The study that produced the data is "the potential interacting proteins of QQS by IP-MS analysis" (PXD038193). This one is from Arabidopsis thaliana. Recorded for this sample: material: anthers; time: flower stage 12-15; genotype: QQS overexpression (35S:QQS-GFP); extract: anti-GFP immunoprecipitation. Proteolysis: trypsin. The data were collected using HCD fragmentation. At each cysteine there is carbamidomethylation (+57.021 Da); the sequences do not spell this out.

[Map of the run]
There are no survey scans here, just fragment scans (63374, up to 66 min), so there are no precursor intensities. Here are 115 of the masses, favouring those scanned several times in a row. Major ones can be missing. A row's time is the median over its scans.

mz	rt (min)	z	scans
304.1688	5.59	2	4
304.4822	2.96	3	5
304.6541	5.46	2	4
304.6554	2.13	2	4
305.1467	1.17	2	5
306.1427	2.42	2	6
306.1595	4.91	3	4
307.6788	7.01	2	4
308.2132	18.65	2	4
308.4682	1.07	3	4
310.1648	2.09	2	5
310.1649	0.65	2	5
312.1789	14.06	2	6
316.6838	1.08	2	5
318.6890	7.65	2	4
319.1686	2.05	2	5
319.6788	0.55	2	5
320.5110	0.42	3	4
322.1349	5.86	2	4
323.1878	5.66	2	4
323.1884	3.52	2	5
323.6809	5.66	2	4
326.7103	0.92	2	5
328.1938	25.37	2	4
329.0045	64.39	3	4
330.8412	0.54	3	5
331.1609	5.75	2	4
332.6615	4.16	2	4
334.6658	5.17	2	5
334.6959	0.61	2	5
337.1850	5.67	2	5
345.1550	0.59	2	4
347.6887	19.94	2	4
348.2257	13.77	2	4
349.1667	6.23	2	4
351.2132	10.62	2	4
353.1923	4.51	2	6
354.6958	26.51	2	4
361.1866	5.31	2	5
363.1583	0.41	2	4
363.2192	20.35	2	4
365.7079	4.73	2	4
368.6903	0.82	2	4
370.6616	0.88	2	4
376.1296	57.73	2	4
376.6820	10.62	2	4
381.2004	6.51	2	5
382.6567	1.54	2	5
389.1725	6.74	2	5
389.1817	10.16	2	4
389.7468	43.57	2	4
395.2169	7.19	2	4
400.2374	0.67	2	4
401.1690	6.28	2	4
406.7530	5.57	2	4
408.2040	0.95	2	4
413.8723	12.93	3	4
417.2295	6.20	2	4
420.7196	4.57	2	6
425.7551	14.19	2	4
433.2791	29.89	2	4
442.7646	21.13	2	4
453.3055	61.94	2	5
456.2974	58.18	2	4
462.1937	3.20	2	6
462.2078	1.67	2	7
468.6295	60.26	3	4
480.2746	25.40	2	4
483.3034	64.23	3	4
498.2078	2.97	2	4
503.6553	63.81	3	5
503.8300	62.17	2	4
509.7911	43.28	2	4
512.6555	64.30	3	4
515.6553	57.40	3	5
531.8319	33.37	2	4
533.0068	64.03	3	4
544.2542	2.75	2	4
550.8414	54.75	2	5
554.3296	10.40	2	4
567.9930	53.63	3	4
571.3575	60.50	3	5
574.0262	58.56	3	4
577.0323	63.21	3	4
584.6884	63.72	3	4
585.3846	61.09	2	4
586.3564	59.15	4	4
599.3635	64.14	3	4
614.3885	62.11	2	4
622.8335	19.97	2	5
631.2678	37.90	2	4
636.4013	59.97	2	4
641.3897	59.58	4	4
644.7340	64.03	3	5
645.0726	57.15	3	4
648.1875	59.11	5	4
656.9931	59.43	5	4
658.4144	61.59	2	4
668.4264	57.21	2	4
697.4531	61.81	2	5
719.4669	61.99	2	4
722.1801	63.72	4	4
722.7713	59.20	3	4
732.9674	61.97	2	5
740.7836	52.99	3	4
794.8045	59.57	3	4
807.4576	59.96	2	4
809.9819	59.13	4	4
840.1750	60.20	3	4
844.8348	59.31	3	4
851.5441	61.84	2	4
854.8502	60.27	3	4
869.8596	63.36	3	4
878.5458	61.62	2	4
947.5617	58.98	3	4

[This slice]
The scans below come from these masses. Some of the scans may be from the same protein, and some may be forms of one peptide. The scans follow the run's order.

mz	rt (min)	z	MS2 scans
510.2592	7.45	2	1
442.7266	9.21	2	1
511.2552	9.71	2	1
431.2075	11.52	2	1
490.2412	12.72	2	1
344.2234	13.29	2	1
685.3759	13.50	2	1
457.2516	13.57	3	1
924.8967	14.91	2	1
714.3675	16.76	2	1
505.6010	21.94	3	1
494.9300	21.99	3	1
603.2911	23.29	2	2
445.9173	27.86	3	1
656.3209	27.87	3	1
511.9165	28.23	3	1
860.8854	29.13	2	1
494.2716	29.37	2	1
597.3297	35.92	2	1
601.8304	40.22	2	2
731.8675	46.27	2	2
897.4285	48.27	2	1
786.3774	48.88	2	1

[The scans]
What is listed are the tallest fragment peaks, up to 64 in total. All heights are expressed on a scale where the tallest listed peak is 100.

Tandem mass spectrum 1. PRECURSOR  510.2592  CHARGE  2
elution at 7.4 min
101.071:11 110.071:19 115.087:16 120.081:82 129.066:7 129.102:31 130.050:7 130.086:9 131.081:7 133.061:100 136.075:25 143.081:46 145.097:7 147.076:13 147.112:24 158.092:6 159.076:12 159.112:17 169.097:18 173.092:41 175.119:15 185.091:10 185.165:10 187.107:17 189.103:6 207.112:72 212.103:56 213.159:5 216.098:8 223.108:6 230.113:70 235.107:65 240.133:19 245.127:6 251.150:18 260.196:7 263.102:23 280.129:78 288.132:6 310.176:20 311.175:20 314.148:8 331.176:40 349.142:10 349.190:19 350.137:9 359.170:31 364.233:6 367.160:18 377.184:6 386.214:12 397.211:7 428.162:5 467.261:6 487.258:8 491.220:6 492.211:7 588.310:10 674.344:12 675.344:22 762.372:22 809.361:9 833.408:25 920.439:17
What each peak is:
- y8, 833.408
- y7, 762.372
- y6, 675.344
- b3-H2O, 240.133
- b2-H2O, 169.097
- b2, 187.107
- a2, 159.112
- y9, 920.439
- y1, 175.119
- y3, 386.214
- y5, 588.310
- y4, 487.258
- y1-NH3, 158.092
First choice: VSASSTTPNR [very high, 99%]

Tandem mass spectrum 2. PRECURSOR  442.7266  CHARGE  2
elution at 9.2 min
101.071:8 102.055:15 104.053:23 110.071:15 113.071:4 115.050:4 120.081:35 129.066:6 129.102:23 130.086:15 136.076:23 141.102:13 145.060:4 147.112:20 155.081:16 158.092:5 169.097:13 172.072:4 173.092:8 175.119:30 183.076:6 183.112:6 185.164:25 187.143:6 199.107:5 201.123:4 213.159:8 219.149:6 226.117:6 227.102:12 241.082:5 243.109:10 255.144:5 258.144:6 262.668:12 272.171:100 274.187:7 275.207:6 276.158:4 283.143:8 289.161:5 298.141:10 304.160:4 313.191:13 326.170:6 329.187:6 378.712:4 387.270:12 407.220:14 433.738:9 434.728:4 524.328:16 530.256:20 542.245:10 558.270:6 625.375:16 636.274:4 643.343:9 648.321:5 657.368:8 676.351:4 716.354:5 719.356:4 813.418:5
What each peak is:
- y2, 272.171
- y1, 175.119
- Imm-E, 102.055
- b2, 169.097
- a2, 141.102
- internal-PEVTD, 542.245
- b3, 298.141
- internal-PEV, 326.170
- y6, 716.354
- y2-NH3, 255.144
- y1-NH3, 158.092
First choice: APEVTDPR [very high, 99%]

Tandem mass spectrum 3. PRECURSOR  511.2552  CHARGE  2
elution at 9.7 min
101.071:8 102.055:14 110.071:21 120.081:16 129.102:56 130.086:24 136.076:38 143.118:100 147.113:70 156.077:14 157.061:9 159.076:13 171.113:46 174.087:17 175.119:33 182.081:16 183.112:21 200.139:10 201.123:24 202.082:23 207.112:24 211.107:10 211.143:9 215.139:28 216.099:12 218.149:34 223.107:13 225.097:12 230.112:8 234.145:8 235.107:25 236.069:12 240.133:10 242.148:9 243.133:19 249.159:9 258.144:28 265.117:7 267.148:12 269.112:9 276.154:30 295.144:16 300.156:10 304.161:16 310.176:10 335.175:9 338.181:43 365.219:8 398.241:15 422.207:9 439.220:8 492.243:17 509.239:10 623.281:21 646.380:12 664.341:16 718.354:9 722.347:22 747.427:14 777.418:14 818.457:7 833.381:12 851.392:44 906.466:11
What each peak is:
- a2, 143.118
- y1, 147.113
- y1-H2O, 129.102
- b2, 171.113
- y8, 851.392
- y1-NH3, 130.086
- y7, 722.347
- y6, 623.281
- Imm-E, 102.055
- y8-H2O, 833.381
- y5, 509.239
- b3, 300.156
- y4, 422.207
- y3, 335.175
First choice: AVEVNSSGMK [very high, 99%]

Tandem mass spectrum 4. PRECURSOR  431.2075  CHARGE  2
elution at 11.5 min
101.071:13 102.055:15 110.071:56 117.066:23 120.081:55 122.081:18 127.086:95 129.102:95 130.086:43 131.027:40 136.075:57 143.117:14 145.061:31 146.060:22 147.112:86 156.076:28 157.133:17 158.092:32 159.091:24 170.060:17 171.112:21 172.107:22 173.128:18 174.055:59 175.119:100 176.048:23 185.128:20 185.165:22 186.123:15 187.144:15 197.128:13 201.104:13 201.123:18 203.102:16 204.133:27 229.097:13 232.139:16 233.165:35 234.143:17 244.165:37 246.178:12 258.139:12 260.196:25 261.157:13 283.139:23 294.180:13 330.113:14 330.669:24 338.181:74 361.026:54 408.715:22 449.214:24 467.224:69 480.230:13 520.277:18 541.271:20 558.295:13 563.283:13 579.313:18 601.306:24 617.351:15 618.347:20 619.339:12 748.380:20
What each peak is:
- y1-H2O, 129.102
- y1, 147.112
- y1-NH3, 130.086
- b2, 145.061
- y5²⁺, 330.669
- Imm-W, 159.091
- a2, 117.066
- Imm-E, 102.055
- y4, 563.283
First choice: SGGPWETK [high, 90%]

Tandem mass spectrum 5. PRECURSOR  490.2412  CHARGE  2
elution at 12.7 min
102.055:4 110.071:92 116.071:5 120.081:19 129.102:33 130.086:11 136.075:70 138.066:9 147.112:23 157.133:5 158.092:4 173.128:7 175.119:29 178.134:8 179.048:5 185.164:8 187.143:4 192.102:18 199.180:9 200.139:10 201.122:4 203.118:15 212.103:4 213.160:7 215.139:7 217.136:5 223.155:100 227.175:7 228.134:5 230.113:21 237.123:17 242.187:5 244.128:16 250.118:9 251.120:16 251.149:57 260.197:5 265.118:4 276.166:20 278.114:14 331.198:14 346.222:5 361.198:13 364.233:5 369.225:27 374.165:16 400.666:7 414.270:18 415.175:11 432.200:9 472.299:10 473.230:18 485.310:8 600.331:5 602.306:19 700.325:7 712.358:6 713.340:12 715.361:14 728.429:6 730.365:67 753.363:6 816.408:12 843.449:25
What each peak is:
- Imm-Y, 136.075
- y1-H2O, 129.102
- y1, 147.112
- y4, 414.270
- a2, 237.123
- y7, 715.361
- y8, 816.408
- y1-NH3, 130.086
- y5, 485.310
- y2, 260.197
- y6, 600.331
- y2-H2O, 242.187
- b2, 265.118
First choice: YTDDAPGLK [very high, 98%]

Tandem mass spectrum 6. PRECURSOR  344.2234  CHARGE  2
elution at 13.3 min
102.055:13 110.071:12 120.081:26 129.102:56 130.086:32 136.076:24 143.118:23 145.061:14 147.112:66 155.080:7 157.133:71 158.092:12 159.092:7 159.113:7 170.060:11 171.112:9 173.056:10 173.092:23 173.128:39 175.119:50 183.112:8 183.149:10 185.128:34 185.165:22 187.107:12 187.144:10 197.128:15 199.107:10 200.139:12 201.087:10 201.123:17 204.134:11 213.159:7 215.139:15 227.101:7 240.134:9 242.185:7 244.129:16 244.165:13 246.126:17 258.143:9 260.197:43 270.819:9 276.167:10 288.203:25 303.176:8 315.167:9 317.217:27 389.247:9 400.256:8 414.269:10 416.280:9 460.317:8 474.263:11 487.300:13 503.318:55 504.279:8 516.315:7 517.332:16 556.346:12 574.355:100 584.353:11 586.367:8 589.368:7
What each peak is:
- y6, 574.355
- a2, 157.133
- y1, 147.112
- y1-H2O, 129.102
- y5, 503.318
- y2, 260.197
- b2, 185.128
- y1-NH3, 130.086
- y3, 317.217
- internal-SVG, 244.129
- a3, 244.165
- y6-H2O, 556.346
- internal-ASV-H2O, 240.134
- internal-ASV, 258.143
- internal-ASVG, 315.167
- y2-H2O, 242.185
First choice: IASVGLK [moderate, 65%] or LASVVAK [very low, 35%]
Different peptides fit this precursor.

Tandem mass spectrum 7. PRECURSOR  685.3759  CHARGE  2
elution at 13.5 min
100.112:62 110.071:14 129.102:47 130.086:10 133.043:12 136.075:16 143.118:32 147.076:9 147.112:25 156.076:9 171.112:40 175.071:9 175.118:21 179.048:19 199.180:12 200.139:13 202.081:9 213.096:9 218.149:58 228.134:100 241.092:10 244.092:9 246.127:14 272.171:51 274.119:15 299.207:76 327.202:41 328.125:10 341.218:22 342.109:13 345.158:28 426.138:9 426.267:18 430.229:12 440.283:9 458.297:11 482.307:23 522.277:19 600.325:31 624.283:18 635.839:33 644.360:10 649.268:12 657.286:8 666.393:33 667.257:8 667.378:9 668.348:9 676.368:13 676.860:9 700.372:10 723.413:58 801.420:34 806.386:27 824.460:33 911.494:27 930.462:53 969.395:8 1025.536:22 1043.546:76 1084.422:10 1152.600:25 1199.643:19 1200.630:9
What each peak is:
- b3, 228.134
- a4, 299.207
- y9, 1043.546
- y2, 218.149
- y8, 930.462
- y1-H2O, 129.102
- b4, 327.202
- b2, 171.112
- y7, 801.420
- y12²⁺, 635.839
- a2, 143.118
- y11²⁺, 600.325
- b11, 1152.600
- y1, 147.112
- internal-AGVL, 341.218
- y9-H2O, 1025.536
- y11, 1199.643
- y9²⁺, 522.277
- precursor-H2O²⁺, 676.368
- a3, 200.139
- y4, 430.229
- y6, 700.372
- y1-NH3, 130.086
- precursor-NH3²⁺, 676.860
- b5, 440.283
First choice: VAGVLETNRPDAK [very high, 99%]

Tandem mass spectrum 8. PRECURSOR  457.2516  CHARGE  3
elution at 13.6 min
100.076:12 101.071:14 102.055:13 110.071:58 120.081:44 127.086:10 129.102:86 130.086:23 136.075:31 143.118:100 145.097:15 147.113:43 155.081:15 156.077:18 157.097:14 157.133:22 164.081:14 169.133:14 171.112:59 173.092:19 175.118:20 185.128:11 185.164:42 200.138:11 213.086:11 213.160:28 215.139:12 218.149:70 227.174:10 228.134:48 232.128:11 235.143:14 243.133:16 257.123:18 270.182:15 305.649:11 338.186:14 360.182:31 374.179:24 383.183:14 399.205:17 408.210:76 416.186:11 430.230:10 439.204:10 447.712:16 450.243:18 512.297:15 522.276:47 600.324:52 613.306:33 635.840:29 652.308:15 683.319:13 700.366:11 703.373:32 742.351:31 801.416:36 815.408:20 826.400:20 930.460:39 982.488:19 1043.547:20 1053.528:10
Same neutral mass as scan 7, at another charge and at about the same time. Shared peaks include scan 7's y4, y6, y7, y8, y9, y9²⁺, y11²⁺ and y12²⁺.
What each peak is:
- a2, 143.118
- y1-H2O, 129.102
- y2, 218.149
- b2, 171.112
- y11²⁺, 600.324
- b3, 228.134
- y9²⁺, 522.276
- y1, 147.113
- y8, 930.460
- y7, 801.416
- y12²⁺, 635.840
- y1-NH3, 130.086
- y9, 1043.547
- internal-GVL, 270.182
- Imm-E, 102.055
- y6, 700.366
- a3, 200.138
- y4, 430.230
First choice: VAGVLETNRPDAK [very high, 99%]

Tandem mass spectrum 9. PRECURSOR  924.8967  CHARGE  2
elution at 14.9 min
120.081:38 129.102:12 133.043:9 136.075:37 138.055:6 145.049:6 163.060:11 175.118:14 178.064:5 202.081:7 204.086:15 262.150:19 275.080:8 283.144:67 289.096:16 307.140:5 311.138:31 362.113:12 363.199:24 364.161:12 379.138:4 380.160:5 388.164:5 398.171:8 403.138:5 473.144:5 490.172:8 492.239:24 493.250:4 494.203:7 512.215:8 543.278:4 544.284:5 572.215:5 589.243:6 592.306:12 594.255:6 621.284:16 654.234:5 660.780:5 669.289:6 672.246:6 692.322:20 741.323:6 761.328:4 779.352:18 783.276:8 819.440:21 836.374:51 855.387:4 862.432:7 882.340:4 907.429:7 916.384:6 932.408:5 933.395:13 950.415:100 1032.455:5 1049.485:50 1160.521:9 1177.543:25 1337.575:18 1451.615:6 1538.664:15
What each peak is:
- y9, 950.415
- a2, 283.144
- y8, 836.374
- y10, 1049.485
- Imm-F, 120.081
- Imm-Y, 136.075
- b2, 311.138
- y11, 1177.543
- y4, 492.239
- y3, 363.199
- y6, 692.322
- y2, 262.150
- y12, 1337.575
- y7, 779.352
- internal-CQ, 289.096
- y5, 621.284
- y14, 1538.664
- y1, 175.118
- y9-NH3, 933.395
- internal-SNC, 362.113
- y11-NH3, 1160.521
- Imm-C(cam), 133.043
- internal-SNCQ, 490.172
- internal-NC, 275.080
- b3, 398.171
- b4, 512.215
- b6-NH3, 783.276
- b4-H2O, 494.203
- internal-SN, 202.081
- y13, 1451.615
- b5, 672.246
- y12²⁺, 669.289
- precursor-NH3²⁺, 916.384
- internal-NCQ, 403.138
- y12-NH3²⁺, 660.780
- b5-H2O, 654.234
- y10-NH3, 1032.455
- internal-CQV, 388.164
- y9-H2O, 932.408
- b3-H2O, 380.160
- b7-NH3, 882.340
First choice: FYSNCQVNGSAEETSR [very high, 99%]

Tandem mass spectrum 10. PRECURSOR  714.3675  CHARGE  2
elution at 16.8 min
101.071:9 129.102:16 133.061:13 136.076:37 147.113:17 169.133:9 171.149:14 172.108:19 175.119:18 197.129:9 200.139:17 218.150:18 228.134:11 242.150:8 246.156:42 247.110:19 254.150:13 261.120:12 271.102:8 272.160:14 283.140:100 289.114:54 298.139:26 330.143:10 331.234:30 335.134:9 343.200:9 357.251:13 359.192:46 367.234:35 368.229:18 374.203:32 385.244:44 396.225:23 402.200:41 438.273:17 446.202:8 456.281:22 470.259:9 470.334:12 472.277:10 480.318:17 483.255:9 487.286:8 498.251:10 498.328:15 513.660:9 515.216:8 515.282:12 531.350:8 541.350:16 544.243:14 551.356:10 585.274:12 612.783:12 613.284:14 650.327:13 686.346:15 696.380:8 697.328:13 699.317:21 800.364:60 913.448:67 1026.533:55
What each peak is:
- y8, 913.448
- y7, 800.364
- y9, 1026.533
- b3, 289.114
- y2, 246.156
- b4, 402.200
- a4, 374.203
- y6, 699.317
- y1, 175.119
- b5, 515.282
- a3, 261.120
- y5, 585.274
- b3-H2O, 271.102
- a5, 487.286
First choice: SSNILLTNSHDAR [very high, 99%]

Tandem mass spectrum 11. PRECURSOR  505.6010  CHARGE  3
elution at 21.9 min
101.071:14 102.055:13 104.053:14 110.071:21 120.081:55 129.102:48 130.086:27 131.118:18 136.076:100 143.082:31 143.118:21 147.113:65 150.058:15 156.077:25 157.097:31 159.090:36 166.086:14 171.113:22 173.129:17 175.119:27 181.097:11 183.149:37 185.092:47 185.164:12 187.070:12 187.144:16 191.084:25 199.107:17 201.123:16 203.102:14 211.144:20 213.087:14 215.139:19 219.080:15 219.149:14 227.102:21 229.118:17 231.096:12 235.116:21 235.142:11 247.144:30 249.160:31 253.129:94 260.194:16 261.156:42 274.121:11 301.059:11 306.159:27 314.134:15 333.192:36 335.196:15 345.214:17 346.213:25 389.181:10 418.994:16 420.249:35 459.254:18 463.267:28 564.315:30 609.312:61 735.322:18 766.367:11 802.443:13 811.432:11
What each peak is:
- y1, 147.113
- y10²⁺, 609.312
- Imm-F, 120.081
- y1-H2O, 129.102
- b2, 185.092
- a2, 157.097
- y1-NH3, 130.086
- y4, 459.254
- Imm-Q, 101.071
- Imm-E, 102.055
First choice: SPLPEFQEKPNTK [high, 90%]

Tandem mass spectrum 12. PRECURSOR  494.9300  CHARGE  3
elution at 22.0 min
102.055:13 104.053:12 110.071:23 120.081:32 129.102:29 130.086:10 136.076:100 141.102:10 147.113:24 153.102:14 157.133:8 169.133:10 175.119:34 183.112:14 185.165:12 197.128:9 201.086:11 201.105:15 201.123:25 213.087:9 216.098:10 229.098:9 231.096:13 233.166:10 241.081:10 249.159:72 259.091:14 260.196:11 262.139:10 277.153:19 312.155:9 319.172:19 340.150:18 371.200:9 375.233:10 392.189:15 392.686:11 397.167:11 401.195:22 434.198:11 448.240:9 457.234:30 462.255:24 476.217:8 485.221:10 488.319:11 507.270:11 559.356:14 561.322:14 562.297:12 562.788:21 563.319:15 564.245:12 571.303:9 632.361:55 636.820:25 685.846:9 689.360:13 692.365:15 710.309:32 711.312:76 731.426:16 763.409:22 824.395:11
What each peak is:
- y1, 175.119
- y12³⁺, 457.234
- y11²⁺, 636.820
- Imm-H, 110.071
- y10-NH3²⁺, 562.788
- y5, 559.356
- Imm-E, 102.055
- y10-H2O²⁺, 562.297
- Imm-M, 104.053
- y4, 488.319
- y9²⁺, 507.270
- y3, 375.233
- y10²⁺, 571.303
- y8-NH3²⁺, 448.240
First choice: IPMQTSEHALTVR [very high, 99%]

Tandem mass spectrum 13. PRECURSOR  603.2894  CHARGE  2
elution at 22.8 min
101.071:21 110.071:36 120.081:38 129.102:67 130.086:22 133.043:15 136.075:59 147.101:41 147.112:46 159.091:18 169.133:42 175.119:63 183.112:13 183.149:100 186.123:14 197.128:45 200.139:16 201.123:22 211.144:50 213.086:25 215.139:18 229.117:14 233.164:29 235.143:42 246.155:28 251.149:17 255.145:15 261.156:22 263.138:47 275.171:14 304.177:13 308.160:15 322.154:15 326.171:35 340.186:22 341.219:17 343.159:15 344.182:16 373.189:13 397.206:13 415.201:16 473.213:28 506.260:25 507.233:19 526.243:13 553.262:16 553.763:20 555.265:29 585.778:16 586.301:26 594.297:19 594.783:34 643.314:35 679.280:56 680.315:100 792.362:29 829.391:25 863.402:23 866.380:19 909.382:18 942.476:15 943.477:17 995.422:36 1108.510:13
What each peak is:
- a2, 183.149
- y5, 680.315
- y1, 175.119
- b2, 211.144
- Imm-F, 120.081
- y8, 995.422
- b3, 340.186
- y7, 866.380
- Imm-C(cam), 133.043
- y9, 1108.510
First choice: PLEADPTFCR [high, 90%]

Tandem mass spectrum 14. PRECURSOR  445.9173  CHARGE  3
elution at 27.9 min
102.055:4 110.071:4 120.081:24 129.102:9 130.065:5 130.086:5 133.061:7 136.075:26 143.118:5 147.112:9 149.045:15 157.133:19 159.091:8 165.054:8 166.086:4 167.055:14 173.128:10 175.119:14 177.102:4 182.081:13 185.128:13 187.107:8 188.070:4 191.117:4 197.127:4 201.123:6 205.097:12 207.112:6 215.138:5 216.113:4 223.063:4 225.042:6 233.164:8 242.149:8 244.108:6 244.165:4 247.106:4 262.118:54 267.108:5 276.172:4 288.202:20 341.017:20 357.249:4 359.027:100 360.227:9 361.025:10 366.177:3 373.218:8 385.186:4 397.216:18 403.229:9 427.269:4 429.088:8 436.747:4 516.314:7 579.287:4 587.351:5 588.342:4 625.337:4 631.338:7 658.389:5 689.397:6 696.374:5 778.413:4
What each peak is:
- y2, 288.202
- y1, 175.119
- y3, 403.229
- b2, 242.149
- y4, 516.314
- y5, 587.351
- y6, 658.389
- Imm-H, 110.071
- Imm-E, 102.055
- b5, 579.287
First choice: QIHEAVAAIDLR [high, 85%]

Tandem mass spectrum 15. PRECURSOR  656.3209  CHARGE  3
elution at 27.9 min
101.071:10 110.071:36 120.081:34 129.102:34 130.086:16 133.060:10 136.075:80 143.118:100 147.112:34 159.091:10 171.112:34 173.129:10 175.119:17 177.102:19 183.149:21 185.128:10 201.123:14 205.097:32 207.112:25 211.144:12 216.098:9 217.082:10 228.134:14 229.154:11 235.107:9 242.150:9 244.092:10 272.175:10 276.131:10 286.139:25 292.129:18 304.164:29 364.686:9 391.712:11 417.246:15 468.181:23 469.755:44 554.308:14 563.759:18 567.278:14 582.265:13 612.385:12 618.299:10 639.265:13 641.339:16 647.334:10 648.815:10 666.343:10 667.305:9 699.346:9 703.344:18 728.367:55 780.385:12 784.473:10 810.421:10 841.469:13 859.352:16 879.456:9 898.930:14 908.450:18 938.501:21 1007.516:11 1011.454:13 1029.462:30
What each peak is:
- a2, 143.118
- Imm-Y, 136.075
- y7, 728.367
- y9²⁺, 469.755
- Imm-H, 110.071
- y1, 147.112
- b2, 171.112
- y1-H2O, 129.102
- b9, 1029.462
- b3, 286.139
- internal-HSQD, 468.181
- y9, 938.501
- internal-PL-CO, 183.149
- y13²⁺, 703.344
- b10²⁺, 563.759
- y1-NH3, 130.086
- y6, 641.339
- y4, 417.246
- y16²⁺, 898.930
- internal-LS, 201.123
- y5, 554.308
- b9-H2O, 1011.454
- internal-PL, 211.144
- y2-NH3, 229.154
- internal-LS-CO, 173.129
- internal-QD, 244.092
- Imm-Q, 101.071
- b6, 699.346
- internal-SQ, 216.098
- y7²⁺, 364.686
First choice: GLDYLHSQDPLSSHGNVK [high, 90%]
Apparently also in the isolation window: GFVVNQVGYAEK, charge 2, m/z 655.84; its peaks: b2 205.097, b3 304.164, y5 567.278, y6 666.343, y8 908.450, y9 1007.516

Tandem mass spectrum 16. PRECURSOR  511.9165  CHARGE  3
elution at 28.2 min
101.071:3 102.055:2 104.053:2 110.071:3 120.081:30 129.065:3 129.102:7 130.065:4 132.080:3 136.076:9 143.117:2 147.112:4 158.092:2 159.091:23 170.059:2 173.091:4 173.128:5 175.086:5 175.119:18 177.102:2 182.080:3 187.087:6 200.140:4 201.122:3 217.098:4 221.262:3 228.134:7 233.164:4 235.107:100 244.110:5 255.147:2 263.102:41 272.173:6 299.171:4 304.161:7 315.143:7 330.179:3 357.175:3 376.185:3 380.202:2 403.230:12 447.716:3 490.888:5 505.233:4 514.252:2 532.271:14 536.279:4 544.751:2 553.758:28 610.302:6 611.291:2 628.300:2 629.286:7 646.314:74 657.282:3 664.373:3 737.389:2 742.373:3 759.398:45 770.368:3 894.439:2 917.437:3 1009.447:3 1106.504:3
What each peak is:
- y9²⁺, 553.758
- Imm-W, 159.091
- y1, 175.119
- Imm-Y, 136.076
- b3, 315.143
- y2, 272.173
- y10²⁺, 610.302
- y8²⁺, 505.233
- y4, 536.279
- b2, 129.065
- y7²⁺, 447.716
- a2, 101.071
- y9, 1106.504
- y8, 1009.447
- y5, 664.373
- y9-H2O²⁺, 544.751
- y2-NH3, 255.147
- y7, 894.439
- y1-NH3, 158.092
First choice: AGWLPDDDKTYPR [very high, 99%]

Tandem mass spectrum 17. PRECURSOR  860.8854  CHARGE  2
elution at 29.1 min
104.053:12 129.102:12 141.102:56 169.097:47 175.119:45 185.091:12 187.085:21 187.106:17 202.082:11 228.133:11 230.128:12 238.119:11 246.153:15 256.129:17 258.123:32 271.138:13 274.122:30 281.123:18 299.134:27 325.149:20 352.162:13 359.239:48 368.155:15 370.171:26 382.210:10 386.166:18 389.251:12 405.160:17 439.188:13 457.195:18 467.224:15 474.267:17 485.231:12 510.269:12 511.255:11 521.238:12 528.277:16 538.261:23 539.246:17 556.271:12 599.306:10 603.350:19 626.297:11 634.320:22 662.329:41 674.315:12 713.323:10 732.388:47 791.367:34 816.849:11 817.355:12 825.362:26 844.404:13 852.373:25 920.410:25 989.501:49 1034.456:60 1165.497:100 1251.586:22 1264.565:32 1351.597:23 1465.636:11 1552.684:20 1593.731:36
What each peak is:
- y10, 1165.497
- y9, 1034.456
- a2, 141.102
- y3, 359.239
- b2, 169.097
- y1, 175.119
- y6, 662.329
- y7, 791.367
- y11, 1264.565
- internal-PSN, 299.134
- y15²⁺, 825.362
- b4, 370.171
- y8, 920.410
- precursor-NH3²⁺, 852.373
- y12, 1351.597
- b6-H2O, 538.261
- y14, 1552.684
- internal-PSN-H2O, 281.123
- internal-PSNS, 386.166
- b3, 256.129
- y4, 474.267
- b6-NH3, 539.246
- internal-SV, 187.106
- a6, 528.277
- y2, 246.153
- b4-H2O, 352.162
- b5-H2O, 439.188
- y15-NH3²⁺ 13C, 817.355
- b6, 556.271
- internal-PSNSV, 485.231
- Imm-M, 104.053
- internal-PS, 185.091
- internal-SN, 202.082
- b3-H2O, 238.119
- y13, 1465.636
- y15-NH3²⁺, 816.849
- a3, 228.133
First choice: APSNSVMNEEGMDLAR [very high, 99%]

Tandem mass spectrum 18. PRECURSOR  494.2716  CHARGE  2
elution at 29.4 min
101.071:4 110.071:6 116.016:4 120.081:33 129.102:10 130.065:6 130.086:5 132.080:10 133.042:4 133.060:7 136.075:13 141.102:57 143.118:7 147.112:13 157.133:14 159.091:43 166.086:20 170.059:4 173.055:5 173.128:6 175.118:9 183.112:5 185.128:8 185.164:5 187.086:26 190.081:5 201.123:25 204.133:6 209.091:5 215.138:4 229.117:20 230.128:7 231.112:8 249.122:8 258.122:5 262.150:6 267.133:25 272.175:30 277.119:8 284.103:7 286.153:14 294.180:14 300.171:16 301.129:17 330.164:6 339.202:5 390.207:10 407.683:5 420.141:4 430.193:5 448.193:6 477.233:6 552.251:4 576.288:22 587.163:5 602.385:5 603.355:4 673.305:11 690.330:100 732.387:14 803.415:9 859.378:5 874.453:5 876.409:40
What each peak is:
- y2-NH3, 201.123
- a2, 157.133
- y1, 147.112
- y1-H2O, 129.102
- y7, 803.415
- b2, 185.128
- y3-NH3, 330.164
- y8, 874.453
- y1-NH3, 130.086
First choice: LADLLDEAK [high, 85%]

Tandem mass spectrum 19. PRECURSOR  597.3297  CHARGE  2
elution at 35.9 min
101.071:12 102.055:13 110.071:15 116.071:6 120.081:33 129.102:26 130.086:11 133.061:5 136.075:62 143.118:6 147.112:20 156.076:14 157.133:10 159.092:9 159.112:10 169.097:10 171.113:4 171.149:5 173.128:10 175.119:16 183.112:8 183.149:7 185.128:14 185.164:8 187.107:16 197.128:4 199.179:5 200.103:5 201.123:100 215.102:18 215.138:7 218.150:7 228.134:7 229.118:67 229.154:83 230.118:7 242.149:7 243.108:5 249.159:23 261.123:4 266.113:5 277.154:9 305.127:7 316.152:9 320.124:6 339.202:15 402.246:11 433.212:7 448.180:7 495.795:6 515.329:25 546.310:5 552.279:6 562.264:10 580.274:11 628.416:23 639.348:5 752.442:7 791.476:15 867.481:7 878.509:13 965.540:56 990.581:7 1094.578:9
What each peak is:
- a2, 201.123
- b2, 229.118
- Imm-Y, 136.075
- y8, 965.540
- y4, 515.329
- y5, 628.416
- internal-YI-CO, 249.159
- y1, 175.119
- y6, 791.476
- y7, 878.509
- Imm-E, 102.055
- y3, 402.246
- b3, 316.152
- y9, 1094.578
- internal-YI, 277.154
- b2 13C, 230.118
- internal-IN, 228.134
First choice: VESSYIINLR [very high, 99%]

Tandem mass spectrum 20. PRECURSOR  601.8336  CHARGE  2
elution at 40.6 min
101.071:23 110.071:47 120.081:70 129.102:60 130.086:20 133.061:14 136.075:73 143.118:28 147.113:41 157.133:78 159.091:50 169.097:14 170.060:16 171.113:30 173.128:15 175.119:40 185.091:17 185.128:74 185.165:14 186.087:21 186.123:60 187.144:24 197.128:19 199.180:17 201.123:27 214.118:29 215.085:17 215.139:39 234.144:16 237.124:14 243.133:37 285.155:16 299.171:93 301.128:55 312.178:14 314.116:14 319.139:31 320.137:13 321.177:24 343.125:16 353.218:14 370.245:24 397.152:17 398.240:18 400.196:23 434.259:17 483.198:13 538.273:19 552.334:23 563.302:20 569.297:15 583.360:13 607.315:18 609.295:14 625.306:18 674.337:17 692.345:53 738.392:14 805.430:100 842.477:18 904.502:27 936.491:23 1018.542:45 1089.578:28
What each peak is:
- y7, 805.430
- b3, 299.171
- a2, 157.133
- b2, 185.128
- y1-H2O, 129.102
- y6, 692.345
- y9, 1018.542
- y1, 147.113
- y10, 1089.578
- y8, 904.502
- y3, 321.177
- a4, 370.245
- y5, 563.302
- y1-NH3, 130.086
- b4, 398.240
- y6-H2O, 674.337
- y4, 434.259
- internal-ANV, 285.155
- y2, 234.144
First choice: IANVIEELSSK [very high, 99%]

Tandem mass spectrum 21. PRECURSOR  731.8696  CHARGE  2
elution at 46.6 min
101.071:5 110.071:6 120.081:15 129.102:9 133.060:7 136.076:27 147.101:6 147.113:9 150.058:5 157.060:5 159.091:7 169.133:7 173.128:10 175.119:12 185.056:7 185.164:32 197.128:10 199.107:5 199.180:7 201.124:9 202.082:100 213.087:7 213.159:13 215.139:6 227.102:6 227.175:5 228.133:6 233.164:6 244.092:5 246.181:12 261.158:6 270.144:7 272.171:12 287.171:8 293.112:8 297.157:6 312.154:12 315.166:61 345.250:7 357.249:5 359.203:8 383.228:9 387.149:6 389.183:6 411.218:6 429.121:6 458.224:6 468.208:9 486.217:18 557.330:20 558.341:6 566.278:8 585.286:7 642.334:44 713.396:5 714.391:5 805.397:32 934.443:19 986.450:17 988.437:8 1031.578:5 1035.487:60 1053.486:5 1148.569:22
What each peak is:
- b2, 202.082
- b3, 315.166
- y8, 1035.487
- y5, 642.334
- y6, 805.397
- Imm-Y, 136.076
- y9, 1148.569
- y7, 934.443
- y2, 272.171
- y1, 175.119
- internal-LT-H2O, 197.128
- y9-NH3²⁺, 566.278
- a3, 287.171
- internal-EY, 293.112
- y3, 359.203
- b2-NH3, 185.056
- Imm-W, 159.091
- internal-LL-CO, 199.180
- internal-LT, 215.139
- b3-H2O, 297.157
- internal-NL, 228.133
- internal-LL, 227.175
First choice: SNLLTEYPWSPR [very high, 99%]

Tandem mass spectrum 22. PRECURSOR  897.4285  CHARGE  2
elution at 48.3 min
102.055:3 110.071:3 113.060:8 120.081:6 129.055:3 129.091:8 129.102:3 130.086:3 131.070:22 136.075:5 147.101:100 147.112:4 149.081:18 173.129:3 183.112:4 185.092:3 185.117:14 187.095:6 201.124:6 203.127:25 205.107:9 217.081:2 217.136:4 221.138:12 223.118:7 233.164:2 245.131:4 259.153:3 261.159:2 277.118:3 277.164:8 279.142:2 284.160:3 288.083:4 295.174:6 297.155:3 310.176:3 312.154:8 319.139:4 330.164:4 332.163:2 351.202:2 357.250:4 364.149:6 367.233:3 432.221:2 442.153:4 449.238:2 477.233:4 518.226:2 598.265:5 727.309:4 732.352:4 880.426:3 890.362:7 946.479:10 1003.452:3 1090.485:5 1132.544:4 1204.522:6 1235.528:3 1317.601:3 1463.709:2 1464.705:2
What each peak is:
- b3-H2O, 312.154
- y6, 890.362
- y9, 1204.522
- b2, 201.124
- Imm-F, 120.081
- Imm-Y, 136.075
- y8, 1090.485
- y4, 598.265
- y1, 147.112
- b2-H2O, 183.112
- y5, 727.309
- b3, 330.164
- b4, 477.233
- y7, 1003.452
- a2, 173.129
- Imm-E, 102.055
- y2, 310.176
- y10, 1317.601
- y1-H2O, 129.102
- y1-NH3, 130.086
- a4, 449.238
- y11, 1464.705
First choice: LSEFLNSLYECQYK [very high, 99%]

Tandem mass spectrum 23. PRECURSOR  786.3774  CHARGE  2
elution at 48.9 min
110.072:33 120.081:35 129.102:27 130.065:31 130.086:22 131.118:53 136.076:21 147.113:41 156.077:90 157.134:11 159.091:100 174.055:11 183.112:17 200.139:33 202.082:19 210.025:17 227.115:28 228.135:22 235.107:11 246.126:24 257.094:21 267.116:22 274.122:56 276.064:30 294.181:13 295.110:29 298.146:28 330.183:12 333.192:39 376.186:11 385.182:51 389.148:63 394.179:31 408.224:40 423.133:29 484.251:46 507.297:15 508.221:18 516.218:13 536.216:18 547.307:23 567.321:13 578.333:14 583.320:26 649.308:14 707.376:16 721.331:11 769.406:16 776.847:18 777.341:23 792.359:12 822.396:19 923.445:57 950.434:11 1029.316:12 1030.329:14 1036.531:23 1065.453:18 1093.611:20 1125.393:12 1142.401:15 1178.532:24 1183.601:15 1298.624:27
What each peak is:
- b3, 389.148
- y8, 923.445
- b2, 274.122
- y1, 147.113
- y3, 408.224
- Imm-F, 120.081
- internal-CDF, 423.133
- y11, 1298.624
- y1-H2O, 129.102
- a2, 246.126
- y9, 1036.531
- y1-NH3, 130.086
- y7, 822.396
- b4, 536.216
- b9, 1065.453
- a4, 508.221
- y6, 707.376
- y10, 1183.601
- y4, 507.297
- b5, 649.308
- y5, 578.333
- y2, 294.181
- internal-DFL, 376.186
First choice: LCDFLTDEAVNFK [very high, 99%]

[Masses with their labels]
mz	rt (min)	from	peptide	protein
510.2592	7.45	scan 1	VSASSTTPNR	RLK902
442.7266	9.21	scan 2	APEVTDPR	RLK902
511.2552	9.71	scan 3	AVEVNSSGMK	RLK902
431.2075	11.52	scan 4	SGGPWETK	CPSF160
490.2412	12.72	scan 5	YTDDAPGLK	At2g45070
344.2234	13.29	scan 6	IASVGLK (uncertain)	TRM4B, if the peptide is right
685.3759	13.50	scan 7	VAGVLETNRPDAK	RPN7
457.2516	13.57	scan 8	VAGVLETNRPDAK	RPN7
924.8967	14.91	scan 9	FYSNCQVNGSAEETSR	At1g66530
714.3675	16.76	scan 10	SSNILLTNSHDAR	RLK902
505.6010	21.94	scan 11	SPLPEFQEKPNTK	TRM4B
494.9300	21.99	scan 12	IPMQTSEHALTVR	CPSF160
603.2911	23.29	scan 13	PLEADPTFCR	MDH9.17
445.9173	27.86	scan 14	QIHEAVAAIDLR	MDH9.17
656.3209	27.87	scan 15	GLDYLHSQDPLSSHGNVK	RLK902
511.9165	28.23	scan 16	AGWLPDDDKTYPR	At1g66530
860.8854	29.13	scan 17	APSNSVMNEEGMDLAR	RLK902
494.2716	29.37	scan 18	LADLLDEAK	At1g66530
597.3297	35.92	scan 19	VESSYIINLR	CPSF160
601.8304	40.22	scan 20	IANVIEELSSK	At1g66530
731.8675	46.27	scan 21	SNLLTEYPWSPR	MDH9.17
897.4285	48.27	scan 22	LSEFLNSLYECQYK	RPN7
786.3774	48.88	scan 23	LCDFLTDEAVNFK	MDH9.17

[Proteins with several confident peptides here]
- Scans 1, 2, 3, 10, 15 and 17: 6 peptides of Probable inactive receptor kinase RLK902 (RLK902, Q9LVI6). These scans cover residues 337-346, 475-505, 515-524, 530-537 and 560-575 of its 647 residues.
- Scans 4, 12 and 19: 3 peptides of Cleavage and polyadenylation specificity factor subunit 1 (CPSF160, Q9FGR0). These scans cover residues 233-242, 1093-1100 and 1103-1115 of its 1442 residues.
- Scans 7, 8 and 22: 2 peptides of 26S proteasome non-ATPase regulatory subunit 6 homolog (RPN7, Q93Y35). These scans cover residues 254-267 and 348-360 of its 387 residues.
- Scans 9, 16, 18 and 20: 4 peptides of Arginine--tRNA ligase, cytoplasmic (At1g66530, Q9C713). These scans cover residues 280-290, 364-376, 403-411 and 549-564 of its 590 residues.
- Scans 13, 14, 21 and 23: 4 peptides of BRISC and BRCA1-A complex member 2 (MDH9.17, Q5XF81). These scans cover residues 258-269, 283-292, 339-350 and 360-372 of its 382 residues.